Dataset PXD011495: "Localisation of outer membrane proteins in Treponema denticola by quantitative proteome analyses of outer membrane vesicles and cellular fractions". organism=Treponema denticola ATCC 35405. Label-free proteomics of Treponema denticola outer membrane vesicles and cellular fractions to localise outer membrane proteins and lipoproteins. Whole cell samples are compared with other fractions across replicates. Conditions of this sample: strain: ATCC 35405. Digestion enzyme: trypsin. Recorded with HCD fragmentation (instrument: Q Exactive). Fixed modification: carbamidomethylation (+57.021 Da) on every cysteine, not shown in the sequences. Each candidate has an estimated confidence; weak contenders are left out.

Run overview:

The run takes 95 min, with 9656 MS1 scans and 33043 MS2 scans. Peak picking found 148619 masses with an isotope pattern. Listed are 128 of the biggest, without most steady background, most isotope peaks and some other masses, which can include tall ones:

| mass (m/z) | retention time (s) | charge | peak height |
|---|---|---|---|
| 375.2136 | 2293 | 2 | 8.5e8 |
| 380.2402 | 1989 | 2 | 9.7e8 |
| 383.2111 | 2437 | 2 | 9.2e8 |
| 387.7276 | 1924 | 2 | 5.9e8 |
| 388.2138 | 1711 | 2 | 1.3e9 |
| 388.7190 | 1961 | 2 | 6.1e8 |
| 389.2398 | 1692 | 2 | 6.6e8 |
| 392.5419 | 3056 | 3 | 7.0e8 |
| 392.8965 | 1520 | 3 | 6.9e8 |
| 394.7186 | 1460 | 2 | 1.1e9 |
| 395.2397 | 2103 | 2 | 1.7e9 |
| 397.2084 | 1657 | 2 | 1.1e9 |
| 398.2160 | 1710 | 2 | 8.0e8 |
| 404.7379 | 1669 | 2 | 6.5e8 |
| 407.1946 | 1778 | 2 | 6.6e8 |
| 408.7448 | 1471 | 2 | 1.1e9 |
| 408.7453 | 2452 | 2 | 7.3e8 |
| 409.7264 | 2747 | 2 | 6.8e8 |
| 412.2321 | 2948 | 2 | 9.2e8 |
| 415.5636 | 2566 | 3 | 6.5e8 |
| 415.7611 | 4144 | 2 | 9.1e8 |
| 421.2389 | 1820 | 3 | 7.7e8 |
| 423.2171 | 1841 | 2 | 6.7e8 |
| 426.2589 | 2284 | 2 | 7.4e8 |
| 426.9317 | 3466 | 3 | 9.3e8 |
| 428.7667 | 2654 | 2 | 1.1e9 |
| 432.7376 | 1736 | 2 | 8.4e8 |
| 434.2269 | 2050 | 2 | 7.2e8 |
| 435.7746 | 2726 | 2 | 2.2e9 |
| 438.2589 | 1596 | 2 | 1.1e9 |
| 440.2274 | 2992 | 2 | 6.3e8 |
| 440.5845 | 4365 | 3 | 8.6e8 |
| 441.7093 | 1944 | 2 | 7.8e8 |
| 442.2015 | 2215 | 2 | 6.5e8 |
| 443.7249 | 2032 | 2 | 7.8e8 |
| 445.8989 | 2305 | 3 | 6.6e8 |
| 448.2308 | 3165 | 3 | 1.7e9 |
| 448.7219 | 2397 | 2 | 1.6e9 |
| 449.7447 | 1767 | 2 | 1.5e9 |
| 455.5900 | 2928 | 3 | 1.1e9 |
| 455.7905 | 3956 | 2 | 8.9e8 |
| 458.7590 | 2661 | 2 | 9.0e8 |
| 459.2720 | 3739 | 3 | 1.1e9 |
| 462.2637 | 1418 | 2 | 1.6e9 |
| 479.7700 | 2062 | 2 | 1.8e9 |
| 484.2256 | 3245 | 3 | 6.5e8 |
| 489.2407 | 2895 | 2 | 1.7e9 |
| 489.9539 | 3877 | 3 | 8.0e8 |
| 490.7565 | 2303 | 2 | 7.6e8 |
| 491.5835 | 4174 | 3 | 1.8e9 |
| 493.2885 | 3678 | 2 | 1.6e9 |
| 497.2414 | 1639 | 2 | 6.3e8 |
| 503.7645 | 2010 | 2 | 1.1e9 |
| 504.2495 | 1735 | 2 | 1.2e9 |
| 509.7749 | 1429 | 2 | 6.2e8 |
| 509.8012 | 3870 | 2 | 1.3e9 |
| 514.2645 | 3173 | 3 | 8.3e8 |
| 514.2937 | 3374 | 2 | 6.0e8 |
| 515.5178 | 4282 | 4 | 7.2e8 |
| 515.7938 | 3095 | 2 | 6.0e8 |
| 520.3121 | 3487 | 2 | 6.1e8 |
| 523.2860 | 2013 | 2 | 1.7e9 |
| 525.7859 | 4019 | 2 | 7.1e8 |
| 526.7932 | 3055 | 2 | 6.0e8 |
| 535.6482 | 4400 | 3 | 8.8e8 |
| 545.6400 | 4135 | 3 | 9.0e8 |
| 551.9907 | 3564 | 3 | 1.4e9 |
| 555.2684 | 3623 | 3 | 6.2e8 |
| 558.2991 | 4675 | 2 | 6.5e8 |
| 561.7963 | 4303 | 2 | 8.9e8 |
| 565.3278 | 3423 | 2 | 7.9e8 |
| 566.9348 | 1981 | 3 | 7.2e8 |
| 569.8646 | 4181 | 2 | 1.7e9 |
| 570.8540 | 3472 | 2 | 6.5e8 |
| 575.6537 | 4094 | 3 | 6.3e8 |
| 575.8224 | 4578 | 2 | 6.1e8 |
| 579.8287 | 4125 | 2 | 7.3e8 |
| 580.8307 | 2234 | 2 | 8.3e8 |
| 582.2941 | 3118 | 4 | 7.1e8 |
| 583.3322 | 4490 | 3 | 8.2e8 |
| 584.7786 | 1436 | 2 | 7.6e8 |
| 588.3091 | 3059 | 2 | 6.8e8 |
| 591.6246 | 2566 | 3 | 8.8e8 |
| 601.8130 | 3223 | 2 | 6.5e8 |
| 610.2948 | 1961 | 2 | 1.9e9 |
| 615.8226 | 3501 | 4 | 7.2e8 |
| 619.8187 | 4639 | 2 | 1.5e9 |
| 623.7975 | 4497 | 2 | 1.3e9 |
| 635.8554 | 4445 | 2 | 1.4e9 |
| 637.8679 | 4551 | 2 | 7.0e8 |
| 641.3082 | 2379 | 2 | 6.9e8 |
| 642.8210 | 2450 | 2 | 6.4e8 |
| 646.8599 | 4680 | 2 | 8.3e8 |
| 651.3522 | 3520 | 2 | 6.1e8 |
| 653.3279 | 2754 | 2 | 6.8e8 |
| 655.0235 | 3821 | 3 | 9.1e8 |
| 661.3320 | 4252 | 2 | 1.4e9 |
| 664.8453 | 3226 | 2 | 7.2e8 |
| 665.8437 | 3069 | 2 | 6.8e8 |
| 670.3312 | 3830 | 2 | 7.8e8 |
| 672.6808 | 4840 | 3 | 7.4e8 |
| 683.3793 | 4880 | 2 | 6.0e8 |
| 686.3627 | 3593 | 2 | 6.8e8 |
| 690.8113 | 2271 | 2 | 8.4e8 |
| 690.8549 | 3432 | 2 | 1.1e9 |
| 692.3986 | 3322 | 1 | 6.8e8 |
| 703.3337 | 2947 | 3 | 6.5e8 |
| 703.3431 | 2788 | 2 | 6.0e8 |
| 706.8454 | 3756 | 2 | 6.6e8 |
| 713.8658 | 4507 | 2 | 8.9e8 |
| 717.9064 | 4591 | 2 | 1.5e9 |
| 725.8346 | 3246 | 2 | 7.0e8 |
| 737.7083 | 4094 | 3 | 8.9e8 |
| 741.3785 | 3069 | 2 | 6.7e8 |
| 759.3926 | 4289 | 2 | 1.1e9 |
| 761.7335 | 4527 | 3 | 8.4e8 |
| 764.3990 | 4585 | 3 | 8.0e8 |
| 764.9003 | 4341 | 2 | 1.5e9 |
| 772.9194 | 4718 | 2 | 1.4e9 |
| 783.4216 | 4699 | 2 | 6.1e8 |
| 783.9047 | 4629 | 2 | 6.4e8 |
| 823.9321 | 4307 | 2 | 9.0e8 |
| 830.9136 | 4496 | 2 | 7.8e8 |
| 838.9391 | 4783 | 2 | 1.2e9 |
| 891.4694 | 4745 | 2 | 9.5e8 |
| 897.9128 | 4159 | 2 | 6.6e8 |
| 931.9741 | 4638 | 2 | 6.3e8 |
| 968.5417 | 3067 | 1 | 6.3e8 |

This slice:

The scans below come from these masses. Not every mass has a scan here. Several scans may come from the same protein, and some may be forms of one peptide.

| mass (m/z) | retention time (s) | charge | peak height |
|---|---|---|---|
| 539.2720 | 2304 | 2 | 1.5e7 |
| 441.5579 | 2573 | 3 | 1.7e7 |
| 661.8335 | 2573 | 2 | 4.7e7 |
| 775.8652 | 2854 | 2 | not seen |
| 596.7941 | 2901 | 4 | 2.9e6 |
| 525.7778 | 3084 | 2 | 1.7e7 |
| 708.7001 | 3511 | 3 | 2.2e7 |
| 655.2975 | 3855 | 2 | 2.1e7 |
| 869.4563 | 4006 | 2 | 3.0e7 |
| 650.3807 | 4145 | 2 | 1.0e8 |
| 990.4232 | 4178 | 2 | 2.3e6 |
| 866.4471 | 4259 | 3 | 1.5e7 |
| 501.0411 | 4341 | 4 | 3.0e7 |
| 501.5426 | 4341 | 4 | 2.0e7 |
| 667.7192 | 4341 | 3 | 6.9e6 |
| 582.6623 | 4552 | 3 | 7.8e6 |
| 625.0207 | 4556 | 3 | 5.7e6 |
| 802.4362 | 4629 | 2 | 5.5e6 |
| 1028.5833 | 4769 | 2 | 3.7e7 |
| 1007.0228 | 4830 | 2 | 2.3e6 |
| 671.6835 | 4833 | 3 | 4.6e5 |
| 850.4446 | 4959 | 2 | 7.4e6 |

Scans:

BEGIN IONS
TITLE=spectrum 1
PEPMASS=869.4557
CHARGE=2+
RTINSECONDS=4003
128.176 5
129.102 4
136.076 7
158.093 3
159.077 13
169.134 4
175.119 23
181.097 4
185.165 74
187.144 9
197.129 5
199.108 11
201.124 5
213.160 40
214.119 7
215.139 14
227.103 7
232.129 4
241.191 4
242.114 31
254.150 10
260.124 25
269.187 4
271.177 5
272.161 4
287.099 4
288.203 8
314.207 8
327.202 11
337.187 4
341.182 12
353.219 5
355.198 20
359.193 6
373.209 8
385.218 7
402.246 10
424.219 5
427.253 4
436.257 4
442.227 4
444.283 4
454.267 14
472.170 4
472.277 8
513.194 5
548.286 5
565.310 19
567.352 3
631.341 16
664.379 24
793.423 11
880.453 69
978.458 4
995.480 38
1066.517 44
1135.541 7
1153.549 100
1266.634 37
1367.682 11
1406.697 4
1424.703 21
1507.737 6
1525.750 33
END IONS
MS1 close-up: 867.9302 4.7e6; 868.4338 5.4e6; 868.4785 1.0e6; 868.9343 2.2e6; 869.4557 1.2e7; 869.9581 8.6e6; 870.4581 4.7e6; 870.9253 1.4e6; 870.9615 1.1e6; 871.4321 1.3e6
Sequence: VITGTLSADSEVYNLR (0.99)
Source protein: Elongation factor G (TDE_0947, Q73P52)
Matched peaks: Y immonium (136.08); y1-NH3 (158.09); TG internal (159.08); y1 (175.12); a2 (185.17); IT-CO internal (187.14); IT-H2O internal (197.13); LS internal (201.12); b2 (213.16); IT internal (215.14); TGT-H2O internal (242.11); ITG-H2O internal (254.15); TGT internal (260.12); y2-NH3 (271.18); ITG internal (272.16); y2 (288.20); b3 (314.21); b4-H2O (353.22); GTLS internal (359.19); ITGT internal (373.21); y3-NH3 (385.22); y3 (402.25); a5 (444.28); b5-H2O (454.27); b5 (472.28); y4-NH3 (548.29); y4 (565.31); b6-H2O (567.35); y5 (664.38); y6 (793.42); y7 (880.45); y8-NH3 (978.46); y8 (995.48); y9 (1066.52); y10-H2O (1135.54); y10 (1153.55); y11 (1266.63); y12 (1367.68); y13-H2O (1406.70); y13 (1424.70); y14-H2O (1507.74); y14 (1525.75)

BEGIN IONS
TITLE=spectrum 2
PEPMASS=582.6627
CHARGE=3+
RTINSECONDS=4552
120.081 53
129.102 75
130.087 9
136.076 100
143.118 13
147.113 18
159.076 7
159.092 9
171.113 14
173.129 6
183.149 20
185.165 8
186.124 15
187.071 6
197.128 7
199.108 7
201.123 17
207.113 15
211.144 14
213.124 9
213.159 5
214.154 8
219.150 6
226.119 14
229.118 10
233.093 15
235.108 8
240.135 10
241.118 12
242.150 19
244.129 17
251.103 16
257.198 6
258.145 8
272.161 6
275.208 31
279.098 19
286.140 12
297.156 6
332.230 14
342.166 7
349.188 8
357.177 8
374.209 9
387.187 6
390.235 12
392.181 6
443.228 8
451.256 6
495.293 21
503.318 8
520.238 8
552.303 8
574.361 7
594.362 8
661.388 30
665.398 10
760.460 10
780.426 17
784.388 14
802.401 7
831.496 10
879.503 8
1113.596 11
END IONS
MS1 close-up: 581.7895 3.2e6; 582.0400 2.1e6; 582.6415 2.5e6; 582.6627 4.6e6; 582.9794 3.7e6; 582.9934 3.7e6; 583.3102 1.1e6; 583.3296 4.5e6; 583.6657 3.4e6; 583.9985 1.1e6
Sequence: TPE[Methyl]PIYSLAVSAIDKK (0.85)
Source protein: Elongation factor G (TDE_0947, Q73P52)
Matched peaks: y1-H2O (129.10); y1-NH3 (130.09); Y immonium (136.08); y1 (147.11); a2 (171.11); b2 (199.11); AVS-H2O internal (240.14); y2-H2O (257.20); AVS internal (258.15); SLA internal (272.16); y2 (275.21); b3 (342.17); PIY internal (374.21); SAID internal (387.19); y3 (390.24); PE[Methyl]PI internal (451.26); y4 (503.32); b5 (552.30); y5 (574.36); y6 (661.39); y7 (760.46); b7-H2O (784.39); b7 (802.40); y8 (831.50)

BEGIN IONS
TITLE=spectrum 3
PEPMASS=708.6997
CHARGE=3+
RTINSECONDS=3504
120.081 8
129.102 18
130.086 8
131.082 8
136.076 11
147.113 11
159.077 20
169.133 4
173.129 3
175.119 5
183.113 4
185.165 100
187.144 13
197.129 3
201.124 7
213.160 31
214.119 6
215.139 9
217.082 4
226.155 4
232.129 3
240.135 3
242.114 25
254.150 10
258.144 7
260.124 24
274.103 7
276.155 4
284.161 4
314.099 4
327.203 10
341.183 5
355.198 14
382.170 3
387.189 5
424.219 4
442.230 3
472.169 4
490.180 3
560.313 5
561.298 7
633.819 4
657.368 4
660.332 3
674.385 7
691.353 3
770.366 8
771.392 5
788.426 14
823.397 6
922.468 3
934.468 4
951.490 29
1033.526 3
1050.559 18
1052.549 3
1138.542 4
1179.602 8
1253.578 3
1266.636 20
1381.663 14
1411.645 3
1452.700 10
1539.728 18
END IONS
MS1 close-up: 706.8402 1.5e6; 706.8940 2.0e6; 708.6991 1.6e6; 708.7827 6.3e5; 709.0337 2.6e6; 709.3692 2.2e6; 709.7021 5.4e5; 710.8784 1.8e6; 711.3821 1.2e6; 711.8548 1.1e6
Relative to scan 1, this peptide measures about 386.18 Da heavier. Recurring here: scan 1's b2. Shifted by that mass: that scan's y1 to 561.30 (y4 here), y2 to 674.39 (y5 here), y3 to 788.43 (y6 here), y4 to 951.49 (y7 here), y5 to 1050.56 (y8 here).
Sequence: VITGTLSADSEVYNLREEK (0.99)
Source protein: Elongation factor G (TDE_0947, Q73P52)
Matched peaks: y1-H2O (129.10); y1-NH3 (130.09); TG-CO internal (131.08); Y immonium (136.08); y1 (147.11); TG internal (159.08); LS-CO internal (173.13); LS-H2O internal (183.11); a2 (185.17); IT-CO internal (187.14); IT-H2O internal (197.13); LS internal (201.12); b2 (213.16); IT internal (215.14); SE internal (217.08); TGT-H2O internal (242.11); y2-H2O (258.14); TGT internal (260.12); SAD internal (274.10); y2 (276.16); y3-H2O (387.19); y4 (561.30); y10²⁺ (633.82); y5 (674.39); y13²⁺ (770.37); y6 (788.43); y7-NH3 (934.47); y7 (951.49); y8-NH3 (1033.53); y8 (1050.56); y9 (1179.60); y10 (1266.64); y11 (1381.66); y12 (1452.70); y13 (1539.73)

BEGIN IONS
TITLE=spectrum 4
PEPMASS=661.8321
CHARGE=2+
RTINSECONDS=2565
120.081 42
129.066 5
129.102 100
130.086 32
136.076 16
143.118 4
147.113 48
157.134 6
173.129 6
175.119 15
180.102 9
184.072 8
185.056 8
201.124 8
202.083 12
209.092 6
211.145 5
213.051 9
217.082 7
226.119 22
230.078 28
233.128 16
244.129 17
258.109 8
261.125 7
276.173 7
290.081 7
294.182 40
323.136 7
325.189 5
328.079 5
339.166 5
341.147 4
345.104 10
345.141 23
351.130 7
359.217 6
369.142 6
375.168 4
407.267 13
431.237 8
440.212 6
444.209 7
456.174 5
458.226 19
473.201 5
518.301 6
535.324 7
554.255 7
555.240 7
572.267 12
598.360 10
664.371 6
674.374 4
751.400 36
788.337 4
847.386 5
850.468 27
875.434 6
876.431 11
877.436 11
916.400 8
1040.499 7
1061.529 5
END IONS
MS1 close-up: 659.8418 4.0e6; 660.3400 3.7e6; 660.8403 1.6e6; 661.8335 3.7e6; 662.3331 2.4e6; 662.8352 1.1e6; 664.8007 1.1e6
Sequence: NDDKVSEQLFK (0.99)
Source protein: Elongation factor G (TDE_0947, Q73P52)
Matched peaks: F immonium (120.08); y1-H2O (129.10); y1-NH3 (130.09); y1 (147.11); a2 (202.08); b2-NH3 (213.05); SE internal (217.08); b2 (230.08); DK internal (244.13); EQ internal (258.11); y2-H2O (276.17); y2 (294.18); b3-NH3 (328.08); b3 (345.10); SEQ internal (345.14); y3 (407.27); VSEQ internal (444.21); b4-NH3 (456.17); DDKV internal (458.23); b4 (473.20); y4-NH3 (518.30); y4 (535.32); b5-H2O (554.26); b5-NH3 (555.24); b5 (572.27); y5 (664.37); y6 (751.40); b7 (788.34); y7 (850.47); b8 (916.40)

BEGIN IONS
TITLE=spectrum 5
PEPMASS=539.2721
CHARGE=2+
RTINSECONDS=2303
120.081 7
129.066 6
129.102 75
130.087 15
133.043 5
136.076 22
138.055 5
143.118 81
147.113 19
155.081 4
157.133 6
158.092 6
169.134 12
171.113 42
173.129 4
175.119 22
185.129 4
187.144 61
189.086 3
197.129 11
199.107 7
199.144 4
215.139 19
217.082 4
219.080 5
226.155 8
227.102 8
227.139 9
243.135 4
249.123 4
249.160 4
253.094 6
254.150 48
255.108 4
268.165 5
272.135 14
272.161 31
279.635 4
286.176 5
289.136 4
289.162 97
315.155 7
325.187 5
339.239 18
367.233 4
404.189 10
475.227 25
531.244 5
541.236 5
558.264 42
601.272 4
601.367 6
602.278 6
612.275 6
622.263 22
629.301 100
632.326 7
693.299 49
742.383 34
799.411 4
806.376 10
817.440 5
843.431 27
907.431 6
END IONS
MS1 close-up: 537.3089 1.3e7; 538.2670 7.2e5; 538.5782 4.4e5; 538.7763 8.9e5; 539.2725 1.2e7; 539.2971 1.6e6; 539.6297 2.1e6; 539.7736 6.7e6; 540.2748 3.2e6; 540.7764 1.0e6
Sequence: GLTLAM[Oxidation]ADNR (0.99)
Source protein: Elongation factor G (TDE_0947, Q73P52)
Matched peaks: a2 (143.12); LA-CO internal (157.13); y1-NH3 (158.09); b2 (171.11); y1 (175.12); LA internal (185.13); LT-CO internal (187.14); LT-H2O internal (197.13); LT internal (215.14); AM[Oxidation] internal (219.08); b3-H2O (254.15); TLA-H2O internal (268.17); y2-NH3 (272.14); b3 (272.16); TLA internal (286.18); y2 (289.16); b4-H2O (367.23); y3 (404.19); y4 (475.23); y5-CH4SO (558.26); y5 (622.26); y6-CH4SO (629.30); y6 (693.30); y7-CH4SO (742.38); y7 (806.38); y8-CH4SO (843.43); y8 (907.43)

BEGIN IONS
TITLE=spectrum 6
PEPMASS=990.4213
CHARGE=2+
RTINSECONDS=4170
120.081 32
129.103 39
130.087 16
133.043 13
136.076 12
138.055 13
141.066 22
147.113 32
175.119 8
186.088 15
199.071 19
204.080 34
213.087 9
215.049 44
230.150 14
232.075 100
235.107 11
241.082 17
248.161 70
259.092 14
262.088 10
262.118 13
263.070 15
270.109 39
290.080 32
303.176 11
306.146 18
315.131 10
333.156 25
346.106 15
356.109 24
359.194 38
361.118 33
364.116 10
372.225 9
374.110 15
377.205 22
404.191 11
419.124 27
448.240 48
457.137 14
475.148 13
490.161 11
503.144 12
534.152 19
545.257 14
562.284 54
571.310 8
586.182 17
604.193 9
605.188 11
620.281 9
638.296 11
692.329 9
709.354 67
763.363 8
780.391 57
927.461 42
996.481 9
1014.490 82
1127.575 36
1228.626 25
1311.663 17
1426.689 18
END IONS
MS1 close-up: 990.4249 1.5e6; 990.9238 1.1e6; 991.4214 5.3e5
Sequence: ACEEDM[Oxidation]TLSFAFNAETK (0.99)
Source protein: Elongation factor G (TDE_0947, Q73P52)
Matched peaks: F immonium (120.08); y1-H2O (129.10); y1-NH3 (130.09); C(cam) immonium (133.04); y1 (147.11); NA internal (186.09); a2 (204.08); y2-H2O (230.15); b2 (232.08); SF internal (235.11); EE-H2O internal (241.08); y2 (248.16); EE internal (259.09); CE-CO internal (262.09); FN internal (262.12); DM[Oxidation] internal (263.07); CE internal (290.08); SFA internal (306.15); NAE internal (315.13); AFN internal (333.16); DM[Oxidation]T-H2O internal (346.11); y3-H2O (359.19); b3 (361.12); DM[Oxidation]T internal (364.12); y3 (377.21); AFNA internal (404.19); CEE internal (419.12); y4 (448.24); b4 (490.16); CEED internal (534.15); y5-NH3 (545.26); y5 (562.28); b5 (605.19); y6-NH3 (692.33); y6 (709.35); y7-NH3 (763.36); y7 (780.39); y8 (927.46); y9-H2O (996.48); y9 (1014.49); y10 (1127.58); y11 (1228.63); y12-CH4SO (1311.66); y13-CH4SO (1426.69)

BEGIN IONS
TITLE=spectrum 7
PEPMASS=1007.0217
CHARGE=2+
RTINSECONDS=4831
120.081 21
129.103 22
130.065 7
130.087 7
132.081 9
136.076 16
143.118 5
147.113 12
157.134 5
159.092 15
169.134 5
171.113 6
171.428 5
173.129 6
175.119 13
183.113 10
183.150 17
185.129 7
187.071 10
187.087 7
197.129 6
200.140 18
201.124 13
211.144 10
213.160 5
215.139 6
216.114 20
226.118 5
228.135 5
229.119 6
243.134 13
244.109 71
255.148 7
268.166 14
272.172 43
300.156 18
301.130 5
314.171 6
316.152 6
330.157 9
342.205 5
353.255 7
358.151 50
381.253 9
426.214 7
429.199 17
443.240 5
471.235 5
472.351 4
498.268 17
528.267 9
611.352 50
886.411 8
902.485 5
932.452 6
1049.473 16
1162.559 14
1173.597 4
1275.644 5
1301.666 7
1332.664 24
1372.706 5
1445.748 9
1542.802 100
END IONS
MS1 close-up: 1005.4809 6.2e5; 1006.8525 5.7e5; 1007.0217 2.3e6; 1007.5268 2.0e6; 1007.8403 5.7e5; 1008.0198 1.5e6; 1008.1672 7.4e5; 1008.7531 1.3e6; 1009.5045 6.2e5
Sequence: DALEVLAGAAAEGDEELLVK (0.90)
Source protein: Elongation factor G (TDE_0947, Q73P52)
Matched peaks: y1-H2O (129.10); y1-NH3 (130.09); y1 (147.11); b2 (187.07); b3 (300.16); b4 (429.20); y4 (472.35); b5 (528.27); y8 (902.49); y11 (1173.60); y13 (1301.67); y14 (1372.71)

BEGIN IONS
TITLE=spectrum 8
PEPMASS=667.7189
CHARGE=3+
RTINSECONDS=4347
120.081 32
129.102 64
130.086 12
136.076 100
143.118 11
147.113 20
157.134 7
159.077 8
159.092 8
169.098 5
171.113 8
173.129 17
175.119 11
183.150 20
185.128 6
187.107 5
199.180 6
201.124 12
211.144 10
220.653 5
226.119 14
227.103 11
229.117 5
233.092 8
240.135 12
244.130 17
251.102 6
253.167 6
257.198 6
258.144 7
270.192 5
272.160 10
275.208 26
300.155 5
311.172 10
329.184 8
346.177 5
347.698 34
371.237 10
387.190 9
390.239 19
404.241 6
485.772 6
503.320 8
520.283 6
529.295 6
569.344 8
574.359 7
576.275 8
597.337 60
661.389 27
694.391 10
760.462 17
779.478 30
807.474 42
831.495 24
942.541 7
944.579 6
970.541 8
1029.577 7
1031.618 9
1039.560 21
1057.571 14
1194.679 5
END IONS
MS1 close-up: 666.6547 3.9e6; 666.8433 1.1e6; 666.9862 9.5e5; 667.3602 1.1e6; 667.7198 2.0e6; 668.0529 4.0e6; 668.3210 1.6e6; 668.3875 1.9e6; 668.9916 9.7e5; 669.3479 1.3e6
Compared with scan 2, the neutral mass is about 255.17 Da heavier. Shared peaks include that scan's y1, y2, y3, y4, y5, y6, y7 and y8. Shifted by that mass: scan 2's b3 to 597.34 (b5 here), b5 to 807.47 (b7 here), b7 to 1057.57 (b9 here).
Sequence: LRTPEPIYSLAVSAIDKK (0.99)
Source protein: Elongation factor G (TDE_0947, Q73P52)
Matched peaks: y1-H2O (129.10); y1-NH3 (130.09); Y immonium (136.08); AV-CO internal (143.12); y1 (147.11); LA-CO internal (157.13); SA internal (159.08); AV internal (171.11); SL-CO internal (173.13); PI-CO internal (183.15); LA internal (185.13); y3-NH3²⁺ (187.11); SL internal (201.12); PI internal (211.14); PE internal (227.10); ID internal (229.12); YS-H2O internal (233.09); AVS-H2O internal (240.14); DK internal (244.13); YS internal (251.10); b2-NH3 (253.17); y2-H2O (257.20); AVS internal (258.14); b2 (270.19); SLA internal (272.16); y2 (275.21); AID internal (300.16); AVSA internal (329.18); b6²⁺ (347.70); b3 (371.24); SAID internal (387.19); y3 (390.24); b7²⁺ (404.24); b8²⁺ (485.77); y4 (503.32); b9-H2O²⁺ (520.28); a5 (569.34); y5 (574.36); b5 (597.34); y6 (661.39); b6 (694.39); y7 (760.46); a7 (779.48); b7 (807.47); y8 (831.50); a8 (942.54); y9 (944.58); b8 (970.54); a9 (1029.58); y10 (1031.62); b9-H2O (1039.56); b9 (1057.57); y11 (1194.68)

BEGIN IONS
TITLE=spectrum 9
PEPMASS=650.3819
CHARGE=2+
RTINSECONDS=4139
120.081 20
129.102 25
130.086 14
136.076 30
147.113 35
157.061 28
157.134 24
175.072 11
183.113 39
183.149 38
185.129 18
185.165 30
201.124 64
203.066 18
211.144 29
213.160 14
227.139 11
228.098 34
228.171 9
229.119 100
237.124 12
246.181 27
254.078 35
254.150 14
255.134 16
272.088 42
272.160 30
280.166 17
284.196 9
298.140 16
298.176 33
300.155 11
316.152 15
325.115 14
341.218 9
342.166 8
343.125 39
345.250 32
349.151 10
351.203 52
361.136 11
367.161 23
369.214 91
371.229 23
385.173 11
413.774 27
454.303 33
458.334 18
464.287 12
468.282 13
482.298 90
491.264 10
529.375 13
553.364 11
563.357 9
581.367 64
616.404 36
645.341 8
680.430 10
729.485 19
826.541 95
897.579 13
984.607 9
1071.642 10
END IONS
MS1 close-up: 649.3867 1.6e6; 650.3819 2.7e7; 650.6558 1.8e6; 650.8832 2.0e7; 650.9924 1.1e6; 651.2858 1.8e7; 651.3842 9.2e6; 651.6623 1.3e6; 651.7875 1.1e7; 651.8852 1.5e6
Sequence: LDSSAPLSAIVVK (0.99)
Source protein: Elongation factor G (TDE_0947, Q73P52)
Matched peaks: y1-H2O (129.10); y1-NH3 (130.09); y1 (147.11); a2 (201.12); y2-H2O (228.17); b2 (229.12); y2 (246.18); LSA-H2O internal (254.15); LSA internal (272.16); PLS-H2O internal (280.17); AIV internal (284.20); b3-H2O (298.14); PLS internal (298.18); b3 (316.15); y3 (345.25); DSSA internal (361.14); SAPL internal (369.21); SAIV internal (371.23); b4-H2O (385.17); y8²⁺ (413.77); y4 (458.33); PLSAI internal (482.30); y5 (529.38); PLSAIV internal (581.37); y6 (616.40); y7 (729.49); y8 (826.54); y9 (897.58); y10 (984.61); y11 (1071.64)

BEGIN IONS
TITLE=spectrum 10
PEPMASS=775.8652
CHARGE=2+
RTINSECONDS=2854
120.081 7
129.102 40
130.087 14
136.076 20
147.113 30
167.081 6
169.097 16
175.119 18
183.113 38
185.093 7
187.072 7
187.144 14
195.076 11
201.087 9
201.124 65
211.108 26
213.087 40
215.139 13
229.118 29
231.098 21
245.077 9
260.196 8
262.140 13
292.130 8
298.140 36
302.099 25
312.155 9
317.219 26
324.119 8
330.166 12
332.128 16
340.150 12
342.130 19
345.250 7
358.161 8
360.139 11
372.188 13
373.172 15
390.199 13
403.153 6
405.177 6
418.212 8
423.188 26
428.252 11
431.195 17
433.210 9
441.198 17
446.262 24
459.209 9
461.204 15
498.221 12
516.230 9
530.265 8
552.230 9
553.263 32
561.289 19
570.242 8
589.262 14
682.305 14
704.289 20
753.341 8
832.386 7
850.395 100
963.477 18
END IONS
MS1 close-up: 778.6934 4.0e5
Sequence: EVETEIPAEYQDK (0.99)
Source protein: Elongation factor G (TDE_0947, Q73P52)
Matched peaks: y1-H2O (129.10); y1-NH3 (130.09); Y immonium (136.08); y1 (147.11); PA internal (169.10); AE internal (201.09); a2 (201.12); b2-H2O (211.11); ET-H2O internal (213.09); b2 (229.12); ET internal (231.10); y2 (262.14); YQ internal (292.13); PAE internal (298.14); a3 (330.17); b3-H2O (340.15); ETE-H2O internal (342.13); b3 (358.16); ETE internal (360.14); y3-H2O (372.19); y3-NH3 (373.17); y3 (390.20); b4-H2O (441.20); b4 (459.21); PAEY internal (461.20); y4 (553.26); b5-H2O (570.24); PAEYQ internal (589.26); y5 (682.31); PAEYQD internal (704.29); y6 (753.34); y7-H2O (832.39); y7 (850.40); y8 (963.48)

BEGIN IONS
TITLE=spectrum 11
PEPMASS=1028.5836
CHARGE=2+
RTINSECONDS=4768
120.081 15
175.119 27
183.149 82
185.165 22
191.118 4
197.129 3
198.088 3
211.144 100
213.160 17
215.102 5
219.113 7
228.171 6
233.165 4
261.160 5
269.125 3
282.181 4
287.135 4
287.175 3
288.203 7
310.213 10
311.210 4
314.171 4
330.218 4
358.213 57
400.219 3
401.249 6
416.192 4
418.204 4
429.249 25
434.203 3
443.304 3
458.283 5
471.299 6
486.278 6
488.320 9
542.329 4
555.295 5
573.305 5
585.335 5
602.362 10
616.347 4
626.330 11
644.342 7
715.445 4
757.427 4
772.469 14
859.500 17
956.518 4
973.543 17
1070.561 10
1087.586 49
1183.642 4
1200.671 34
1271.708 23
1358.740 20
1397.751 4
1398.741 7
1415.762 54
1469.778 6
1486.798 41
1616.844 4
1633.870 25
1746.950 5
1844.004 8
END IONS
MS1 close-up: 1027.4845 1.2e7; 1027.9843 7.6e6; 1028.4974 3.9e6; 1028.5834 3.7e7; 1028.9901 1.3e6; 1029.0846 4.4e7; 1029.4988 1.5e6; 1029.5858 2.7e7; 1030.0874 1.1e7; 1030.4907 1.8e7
Sequence: IVPLFAGSAINNSGLNSLLR (0.99)
Source protein: Elongation factor G (TDE_0947, Q73P52)
Matched peaks: F immonium (120.08); y1 (175.12); PL-CO internal (183.15); a2 (185.17); FA-CO internal (191.12); VP internal (197.13); PL internal (211.14); b2 (213.16); FA internal (219.11); LF-CO internal (233.17); LF internal (261.16); AGSA internal (287.14); y2 (288.20); b3 (310.21); PLF internal (358.21); PLFA internal (429.25); y4 (488.32); PLFAGS internal (573.31); y5-NH3 (585.34); y5 (602.36); y6 (715.45); y7 (772.47); y8 (859.50); y9-NH3 (956.52); y9 (973.54); y10-NH3 (1070.56); y10 (1087.59); y11-NH3 (1183.64); y11 (1200.67); y12 (1271.71); y13 (1358.74); y14-H2O (1397.75); y14-NH3 (1398.74); y14 (1415.76); y15-NH3 (1469.78); y15 (1486.80); y16-NH3 (1616.84); y16 (1633.87); y17 (1746.95); y18 (1844.00)

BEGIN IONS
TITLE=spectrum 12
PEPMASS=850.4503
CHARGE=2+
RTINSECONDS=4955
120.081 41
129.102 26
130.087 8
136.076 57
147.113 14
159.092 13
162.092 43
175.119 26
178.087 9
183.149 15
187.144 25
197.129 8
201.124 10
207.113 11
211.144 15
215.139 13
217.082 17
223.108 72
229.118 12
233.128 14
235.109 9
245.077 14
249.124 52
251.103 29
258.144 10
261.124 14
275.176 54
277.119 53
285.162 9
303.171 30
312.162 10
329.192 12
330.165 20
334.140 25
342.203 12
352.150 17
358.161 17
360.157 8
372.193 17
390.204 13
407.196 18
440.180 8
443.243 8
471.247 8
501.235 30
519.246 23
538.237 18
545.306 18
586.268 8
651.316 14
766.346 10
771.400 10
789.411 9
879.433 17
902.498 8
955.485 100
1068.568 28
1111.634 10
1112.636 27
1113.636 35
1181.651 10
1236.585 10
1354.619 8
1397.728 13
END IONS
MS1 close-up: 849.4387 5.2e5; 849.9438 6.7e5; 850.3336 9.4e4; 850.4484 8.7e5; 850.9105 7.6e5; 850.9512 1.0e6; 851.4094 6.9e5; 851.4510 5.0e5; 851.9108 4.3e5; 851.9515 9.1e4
Sequence: [Acetyl]-FISEILPSPEGALER (0.75)
Source protein: Elongation factor G (TDE_0947, Q73P52), if the peptide is right
Matched peaks: F immonium (120.08); a1 (162.09); y1 (175.12); a2 (275.18); b2-H2O (285.16); b2 (303.17); ISE internal (330.17); b3-H2O (372.19); b3 (390.20); b4-H2O (501.24); b4 (519.25); y5 (545.31); y7 (771.40); y9 (955.49); y10 (1068.57); y11 (1181.65); y13 (1397.73)

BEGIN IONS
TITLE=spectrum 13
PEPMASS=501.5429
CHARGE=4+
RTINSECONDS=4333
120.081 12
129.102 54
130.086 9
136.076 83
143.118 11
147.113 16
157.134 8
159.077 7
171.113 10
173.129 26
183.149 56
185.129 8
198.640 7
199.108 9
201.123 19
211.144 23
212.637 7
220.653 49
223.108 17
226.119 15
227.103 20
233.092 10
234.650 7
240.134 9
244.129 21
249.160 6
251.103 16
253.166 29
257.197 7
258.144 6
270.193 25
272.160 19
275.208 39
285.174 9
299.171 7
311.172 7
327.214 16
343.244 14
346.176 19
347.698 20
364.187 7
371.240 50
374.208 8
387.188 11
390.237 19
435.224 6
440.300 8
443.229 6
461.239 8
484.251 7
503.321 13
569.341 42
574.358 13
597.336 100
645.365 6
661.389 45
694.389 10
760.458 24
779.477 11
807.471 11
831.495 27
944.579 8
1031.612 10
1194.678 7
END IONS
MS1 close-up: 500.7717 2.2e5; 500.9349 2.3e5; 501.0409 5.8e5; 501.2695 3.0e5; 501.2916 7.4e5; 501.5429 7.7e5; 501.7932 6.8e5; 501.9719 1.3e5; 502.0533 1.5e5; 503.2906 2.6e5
Sequence: LRTPEPIYSLAVSAIDKK picked at isotope +2 (0.99)
Source protein: Elongation factor G (TDE_0947, Q73P52)
Matched peaks: y1-H2O (129.10); y1-NH3 (130.09); Y immonium (136.08); AV-CO internal (143.12); y1 (147.11); LA-CO internal (157.13); SA internal (159.08); AV internal (171.11); SL-CO internal (173.13); PI-CO internal (183.15); LA internal (185.13); TP internal (199.11); SL internal (201.12); PI internal (211.14); YS-CO internal (223.11); PE internal (227.10); YS-H2O internal (233.09); b4²⁺ (234.65); AVS-H2O internal (240.13); DK internal (244.13); YS internal (251.10); b2-NH3 (253.17); y2-H2O (257.20); AVS internal (258.14); b2 (270.19); SLA internal (272.16); y2 (275.21); b5²⁺ (299.17); a3 (343.24); IYS-H2O internal (346.18); b6²⁺ (347.70); IYS internal (364.19); b3 (371.24); PIY internal (374.21); SAID internal (387.19); y3 (390.24); YSLA internal (435.22); PIYS internal (461.24); RTPE internal (484.25); y4 (503.32); a5 (569.34); y5 (574.36); b5 (597.34); PIYSLA internal (645.37); y6 (661.39); b6 (694.39); y7 (760.46); a7 (779.48); b7 (807.47); y8 (831.50); y9 (944.58); y10 (1031.61); y11 (1194.68)

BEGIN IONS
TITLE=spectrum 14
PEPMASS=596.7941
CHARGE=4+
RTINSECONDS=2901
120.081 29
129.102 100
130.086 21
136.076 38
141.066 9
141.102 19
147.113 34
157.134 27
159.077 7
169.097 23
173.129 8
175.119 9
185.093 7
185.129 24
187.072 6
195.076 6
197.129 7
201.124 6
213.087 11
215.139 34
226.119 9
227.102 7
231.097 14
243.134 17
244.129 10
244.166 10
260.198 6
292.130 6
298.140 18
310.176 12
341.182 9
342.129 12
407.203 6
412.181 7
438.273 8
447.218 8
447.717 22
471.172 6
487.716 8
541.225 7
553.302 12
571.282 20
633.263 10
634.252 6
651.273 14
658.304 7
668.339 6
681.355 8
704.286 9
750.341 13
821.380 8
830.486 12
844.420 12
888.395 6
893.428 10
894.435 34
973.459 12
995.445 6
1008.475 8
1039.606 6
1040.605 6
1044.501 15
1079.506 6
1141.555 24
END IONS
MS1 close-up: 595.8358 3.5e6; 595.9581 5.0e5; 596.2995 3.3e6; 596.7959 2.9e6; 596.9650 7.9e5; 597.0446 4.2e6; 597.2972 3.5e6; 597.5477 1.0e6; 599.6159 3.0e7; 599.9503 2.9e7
Sequence: IEDGKEVETEIPAEYQDKYK (0.99)
Source protein: Elongation factor G (TDE_0947, Q73P52)
Matched peaks: y1-H2O (129.10); y1-NH3 (130.09); Y immonium (136.08); y1 (147.11); a2 (215.14); b2 (243.13); PAE internal (298.14); y2 (310.18); y5²⁺ (341.18); y3 (438.27); y4 (553.30); y9²⁺ (571.28); y5 (681.36); PAEYQD internal (704.29); y6 (844.42); y7 (973.46); y8 (1044.50); y9 (1141.56)

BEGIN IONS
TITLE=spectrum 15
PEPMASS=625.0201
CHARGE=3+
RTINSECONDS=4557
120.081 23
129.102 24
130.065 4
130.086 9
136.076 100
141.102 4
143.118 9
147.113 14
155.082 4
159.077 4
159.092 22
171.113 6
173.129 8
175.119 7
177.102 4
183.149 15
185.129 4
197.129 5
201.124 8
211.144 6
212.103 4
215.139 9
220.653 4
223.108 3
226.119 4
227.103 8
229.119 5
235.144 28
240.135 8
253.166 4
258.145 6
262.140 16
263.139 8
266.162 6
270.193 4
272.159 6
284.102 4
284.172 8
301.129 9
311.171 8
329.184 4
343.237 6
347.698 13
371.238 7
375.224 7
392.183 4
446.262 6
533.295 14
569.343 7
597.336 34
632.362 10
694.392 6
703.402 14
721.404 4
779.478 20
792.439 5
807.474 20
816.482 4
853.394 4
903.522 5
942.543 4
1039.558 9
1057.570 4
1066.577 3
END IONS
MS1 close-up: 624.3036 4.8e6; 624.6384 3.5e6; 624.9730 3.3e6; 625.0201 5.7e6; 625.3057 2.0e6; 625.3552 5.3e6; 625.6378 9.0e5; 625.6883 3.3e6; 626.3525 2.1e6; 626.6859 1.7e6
Relative to scan 8, this peptide measures about 128.10 Da lighter. Recurring here: scan 8's b2, b3, b5, b6, b6²⁺, b7, b9 and y1. Moved by the same mass: scan 8's y3 to 262.14 (y2 here), y4 to 375.22 (y3 here), y5 to 446.26 (y4 here), y6 to 533.30 (y5 here), y7 to 632.36 (y6 here).
Sequence: LRTPEPIYSLAVSAIDK (0.99)
Source protein: Elongation factor G (TDE_0947, Q73P52)
Matched peaks: y1-H2O (129.10); y1-NH3 (130.09); Y immonium (136.08); AV-CO internal (143.12); y1 (147.11); SA internal (159.08); AV internal (171.11); SL-CO internal (173.13); PI-CO internal (183.15); LA internal (185.13); SL internal (201.12); PI internal (211.14); PE internal (227.10); ID internal (229.12); b2-NH3 (253.17); y5-H2O²⁺ (258.15); y2 (262.14); b2 (270.19); SLA internal (272.16); AVSA internal (329.18); b6²⁺ (347.70); b3 (371.24); y3 (375.22); y4 (446.26); y5 (533.30); a5 (569.34); b5 (597.34); y6 (632.36); b6 (694.39); y7 (703.40); a7 (779.48); b7 (807.47); y8 (816.48); y9 (903.52); b9-H2O (1039.56); b9 (1057.57); y10 (1066.58)

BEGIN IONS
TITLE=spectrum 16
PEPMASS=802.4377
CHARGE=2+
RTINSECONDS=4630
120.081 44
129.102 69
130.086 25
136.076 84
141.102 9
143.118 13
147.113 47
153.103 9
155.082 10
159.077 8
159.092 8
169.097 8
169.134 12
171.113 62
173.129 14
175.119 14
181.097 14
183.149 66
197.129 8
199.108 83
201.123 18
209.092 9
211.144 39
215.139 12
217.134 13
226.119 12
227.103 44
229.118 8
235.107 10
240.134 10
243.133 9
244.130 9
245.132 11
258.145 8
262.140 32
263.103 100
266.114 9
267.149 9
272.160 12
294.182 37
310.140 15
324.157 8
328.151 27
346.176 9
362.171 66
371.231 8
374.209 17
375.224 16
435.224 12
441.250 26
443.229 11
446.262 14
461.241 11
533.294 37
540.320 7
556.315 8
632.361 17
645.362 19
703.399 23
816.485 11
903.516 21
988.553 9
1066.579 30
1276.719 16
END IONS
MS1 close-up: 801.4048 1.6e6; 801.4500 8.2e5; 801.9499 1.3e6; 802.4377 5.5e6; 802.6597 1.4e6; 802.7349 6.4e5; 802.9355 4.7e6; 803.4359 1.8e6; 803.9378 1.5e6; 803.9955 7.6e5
Compared with scan 15, this peptide measures about 269.18 Da lighter. Shared peaks include that scan's y3, y4, y5, y6, y7, y8, y9 and y10. Moved by the same mass: that scan's b5 to 328.15 (b3 here).
Sequence: TPEPIYSLAVSAIDK (0.99)
Source protein: Elongation factor G (TDE_0947, Q73P52)
Matched peaks: y1-H2O (129.10); y1-NH3 (130.09); Y immonium (136.08); y1 (147.11); SA internal (159.08); a2 (171.11); SL-CO internal (173.13); b2-H2O (181.10); PI-CO internal (183.15); b2 (199.11); SL internal (201.12); PE-H2O internal (209.09); PI internal (211.14); PE internal (227.10); ID internal (229.12); AVS-H2O internal (240.13); y2-H2O (244.13); AVS internal (258.15); y2 (262.14); SLA internal (272.16); b3-H2O (310.14); PEP internal (324.16); b3 (328.15); SLAV internal (371.23); PIY internal (374.21); y3 (375.22); YSLA internal (435.22); y4 (446.26); PIYS internal (461.24); y5 (533.29); y6 (632.36); PIYSLA internal (645.36); y7 (703.40); y8 (816.49); y9 (903.52); y10 (1066.58); y12 (1276.72)

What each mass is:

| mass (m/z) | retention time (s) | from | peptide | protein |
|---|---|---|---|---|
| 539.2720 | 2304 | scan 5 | GLTLAM[Oxidation]ADNR | Elongation factor G (Q73P52) |
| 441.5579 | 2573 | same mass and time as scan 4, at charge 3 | NDDKVSEQLFK | Elongation factor G (Q73P52) |
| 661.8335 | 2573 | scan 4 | NDDKVSEQLFK | Elongation factor G (Q73P52) |
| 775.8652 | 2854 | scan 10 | EVETEIPAEYQDK | Elongation factor G (Q73P52) |
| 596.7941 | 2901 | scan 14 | IEDGKEVETEIPAEYQDKYK | Elongation factor G (Q73P52) |
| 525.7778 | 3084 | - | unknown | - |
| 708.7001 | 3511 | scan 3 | VITGTLSADSEVYNLREEK | Elongation factor G (Q73P52) |
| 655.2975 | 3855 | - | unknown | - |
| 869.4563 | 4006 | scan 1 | VITGTLSADSEVYNLR | Elongation factor G (Q73P52) |
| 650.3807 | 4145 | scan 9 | LDSSAPLSAIVVK | Elongation factor G (Q73P52) |
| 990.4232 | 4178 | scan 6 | ACEEDM[Oxidation]TLSFAFNAETK | Elongation factor G (Q73P52) |
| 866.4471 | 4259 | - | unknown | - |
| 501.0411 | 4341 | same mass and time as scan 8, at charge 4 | LRTPEPIYSLAVSAIDKK | Elongation factor G (Q73P52) |
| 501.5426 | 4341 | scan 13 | LRTPEPIYSLAVSAIDKK picked at isotope +2 | Elongation factor G (Q73P52) |
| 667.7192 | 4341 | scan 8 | LRTPEPIYSLAVSAIDKK | Elongation factor G (Q73P52) |
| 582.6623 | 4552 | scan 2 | TPE[Methyl]PIYSLAVSAIDKK | Elongation factor G (Q73P52) |
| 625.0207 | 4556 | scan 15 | LRTPEPIYSLAVSAIDK | Elongation factor G (Q73P52) |
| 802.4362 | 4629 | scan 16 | TPEPIYSLAVSAIDK | Elongation factor G (Q73P52) |
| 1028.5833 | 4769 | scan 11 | IVPLFAGSAINNSGLNSLLR | Elongation factor G (Q73P52) |
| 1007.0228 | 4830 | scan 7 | DALEVLAGAAAEGDEELLVK | Elongation factor G (Q73P52) |
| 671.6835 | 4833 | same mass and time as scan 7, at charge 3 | DALEVLAGAAAEGDEELLVK | Elongation factor G (Q73P52) |
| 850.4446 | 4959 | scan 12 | [Acetyl]-FISEILPSPEGALER (uncertain) | Elongation factor G (Q73P52), if the peptide is right |

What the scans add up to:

- Scans 1, 2, 3, 4, 5, 6, 7, 8, 9, 10, 11, 13, 14, 15 and 16: 14 peptides of Elongation factor G (TDE_0947, Q73P52). These scans cover residues 184-223, 238-267, 295-307, 322-340 and 393-438 of its 692 residues. Scan 12 may belong here too.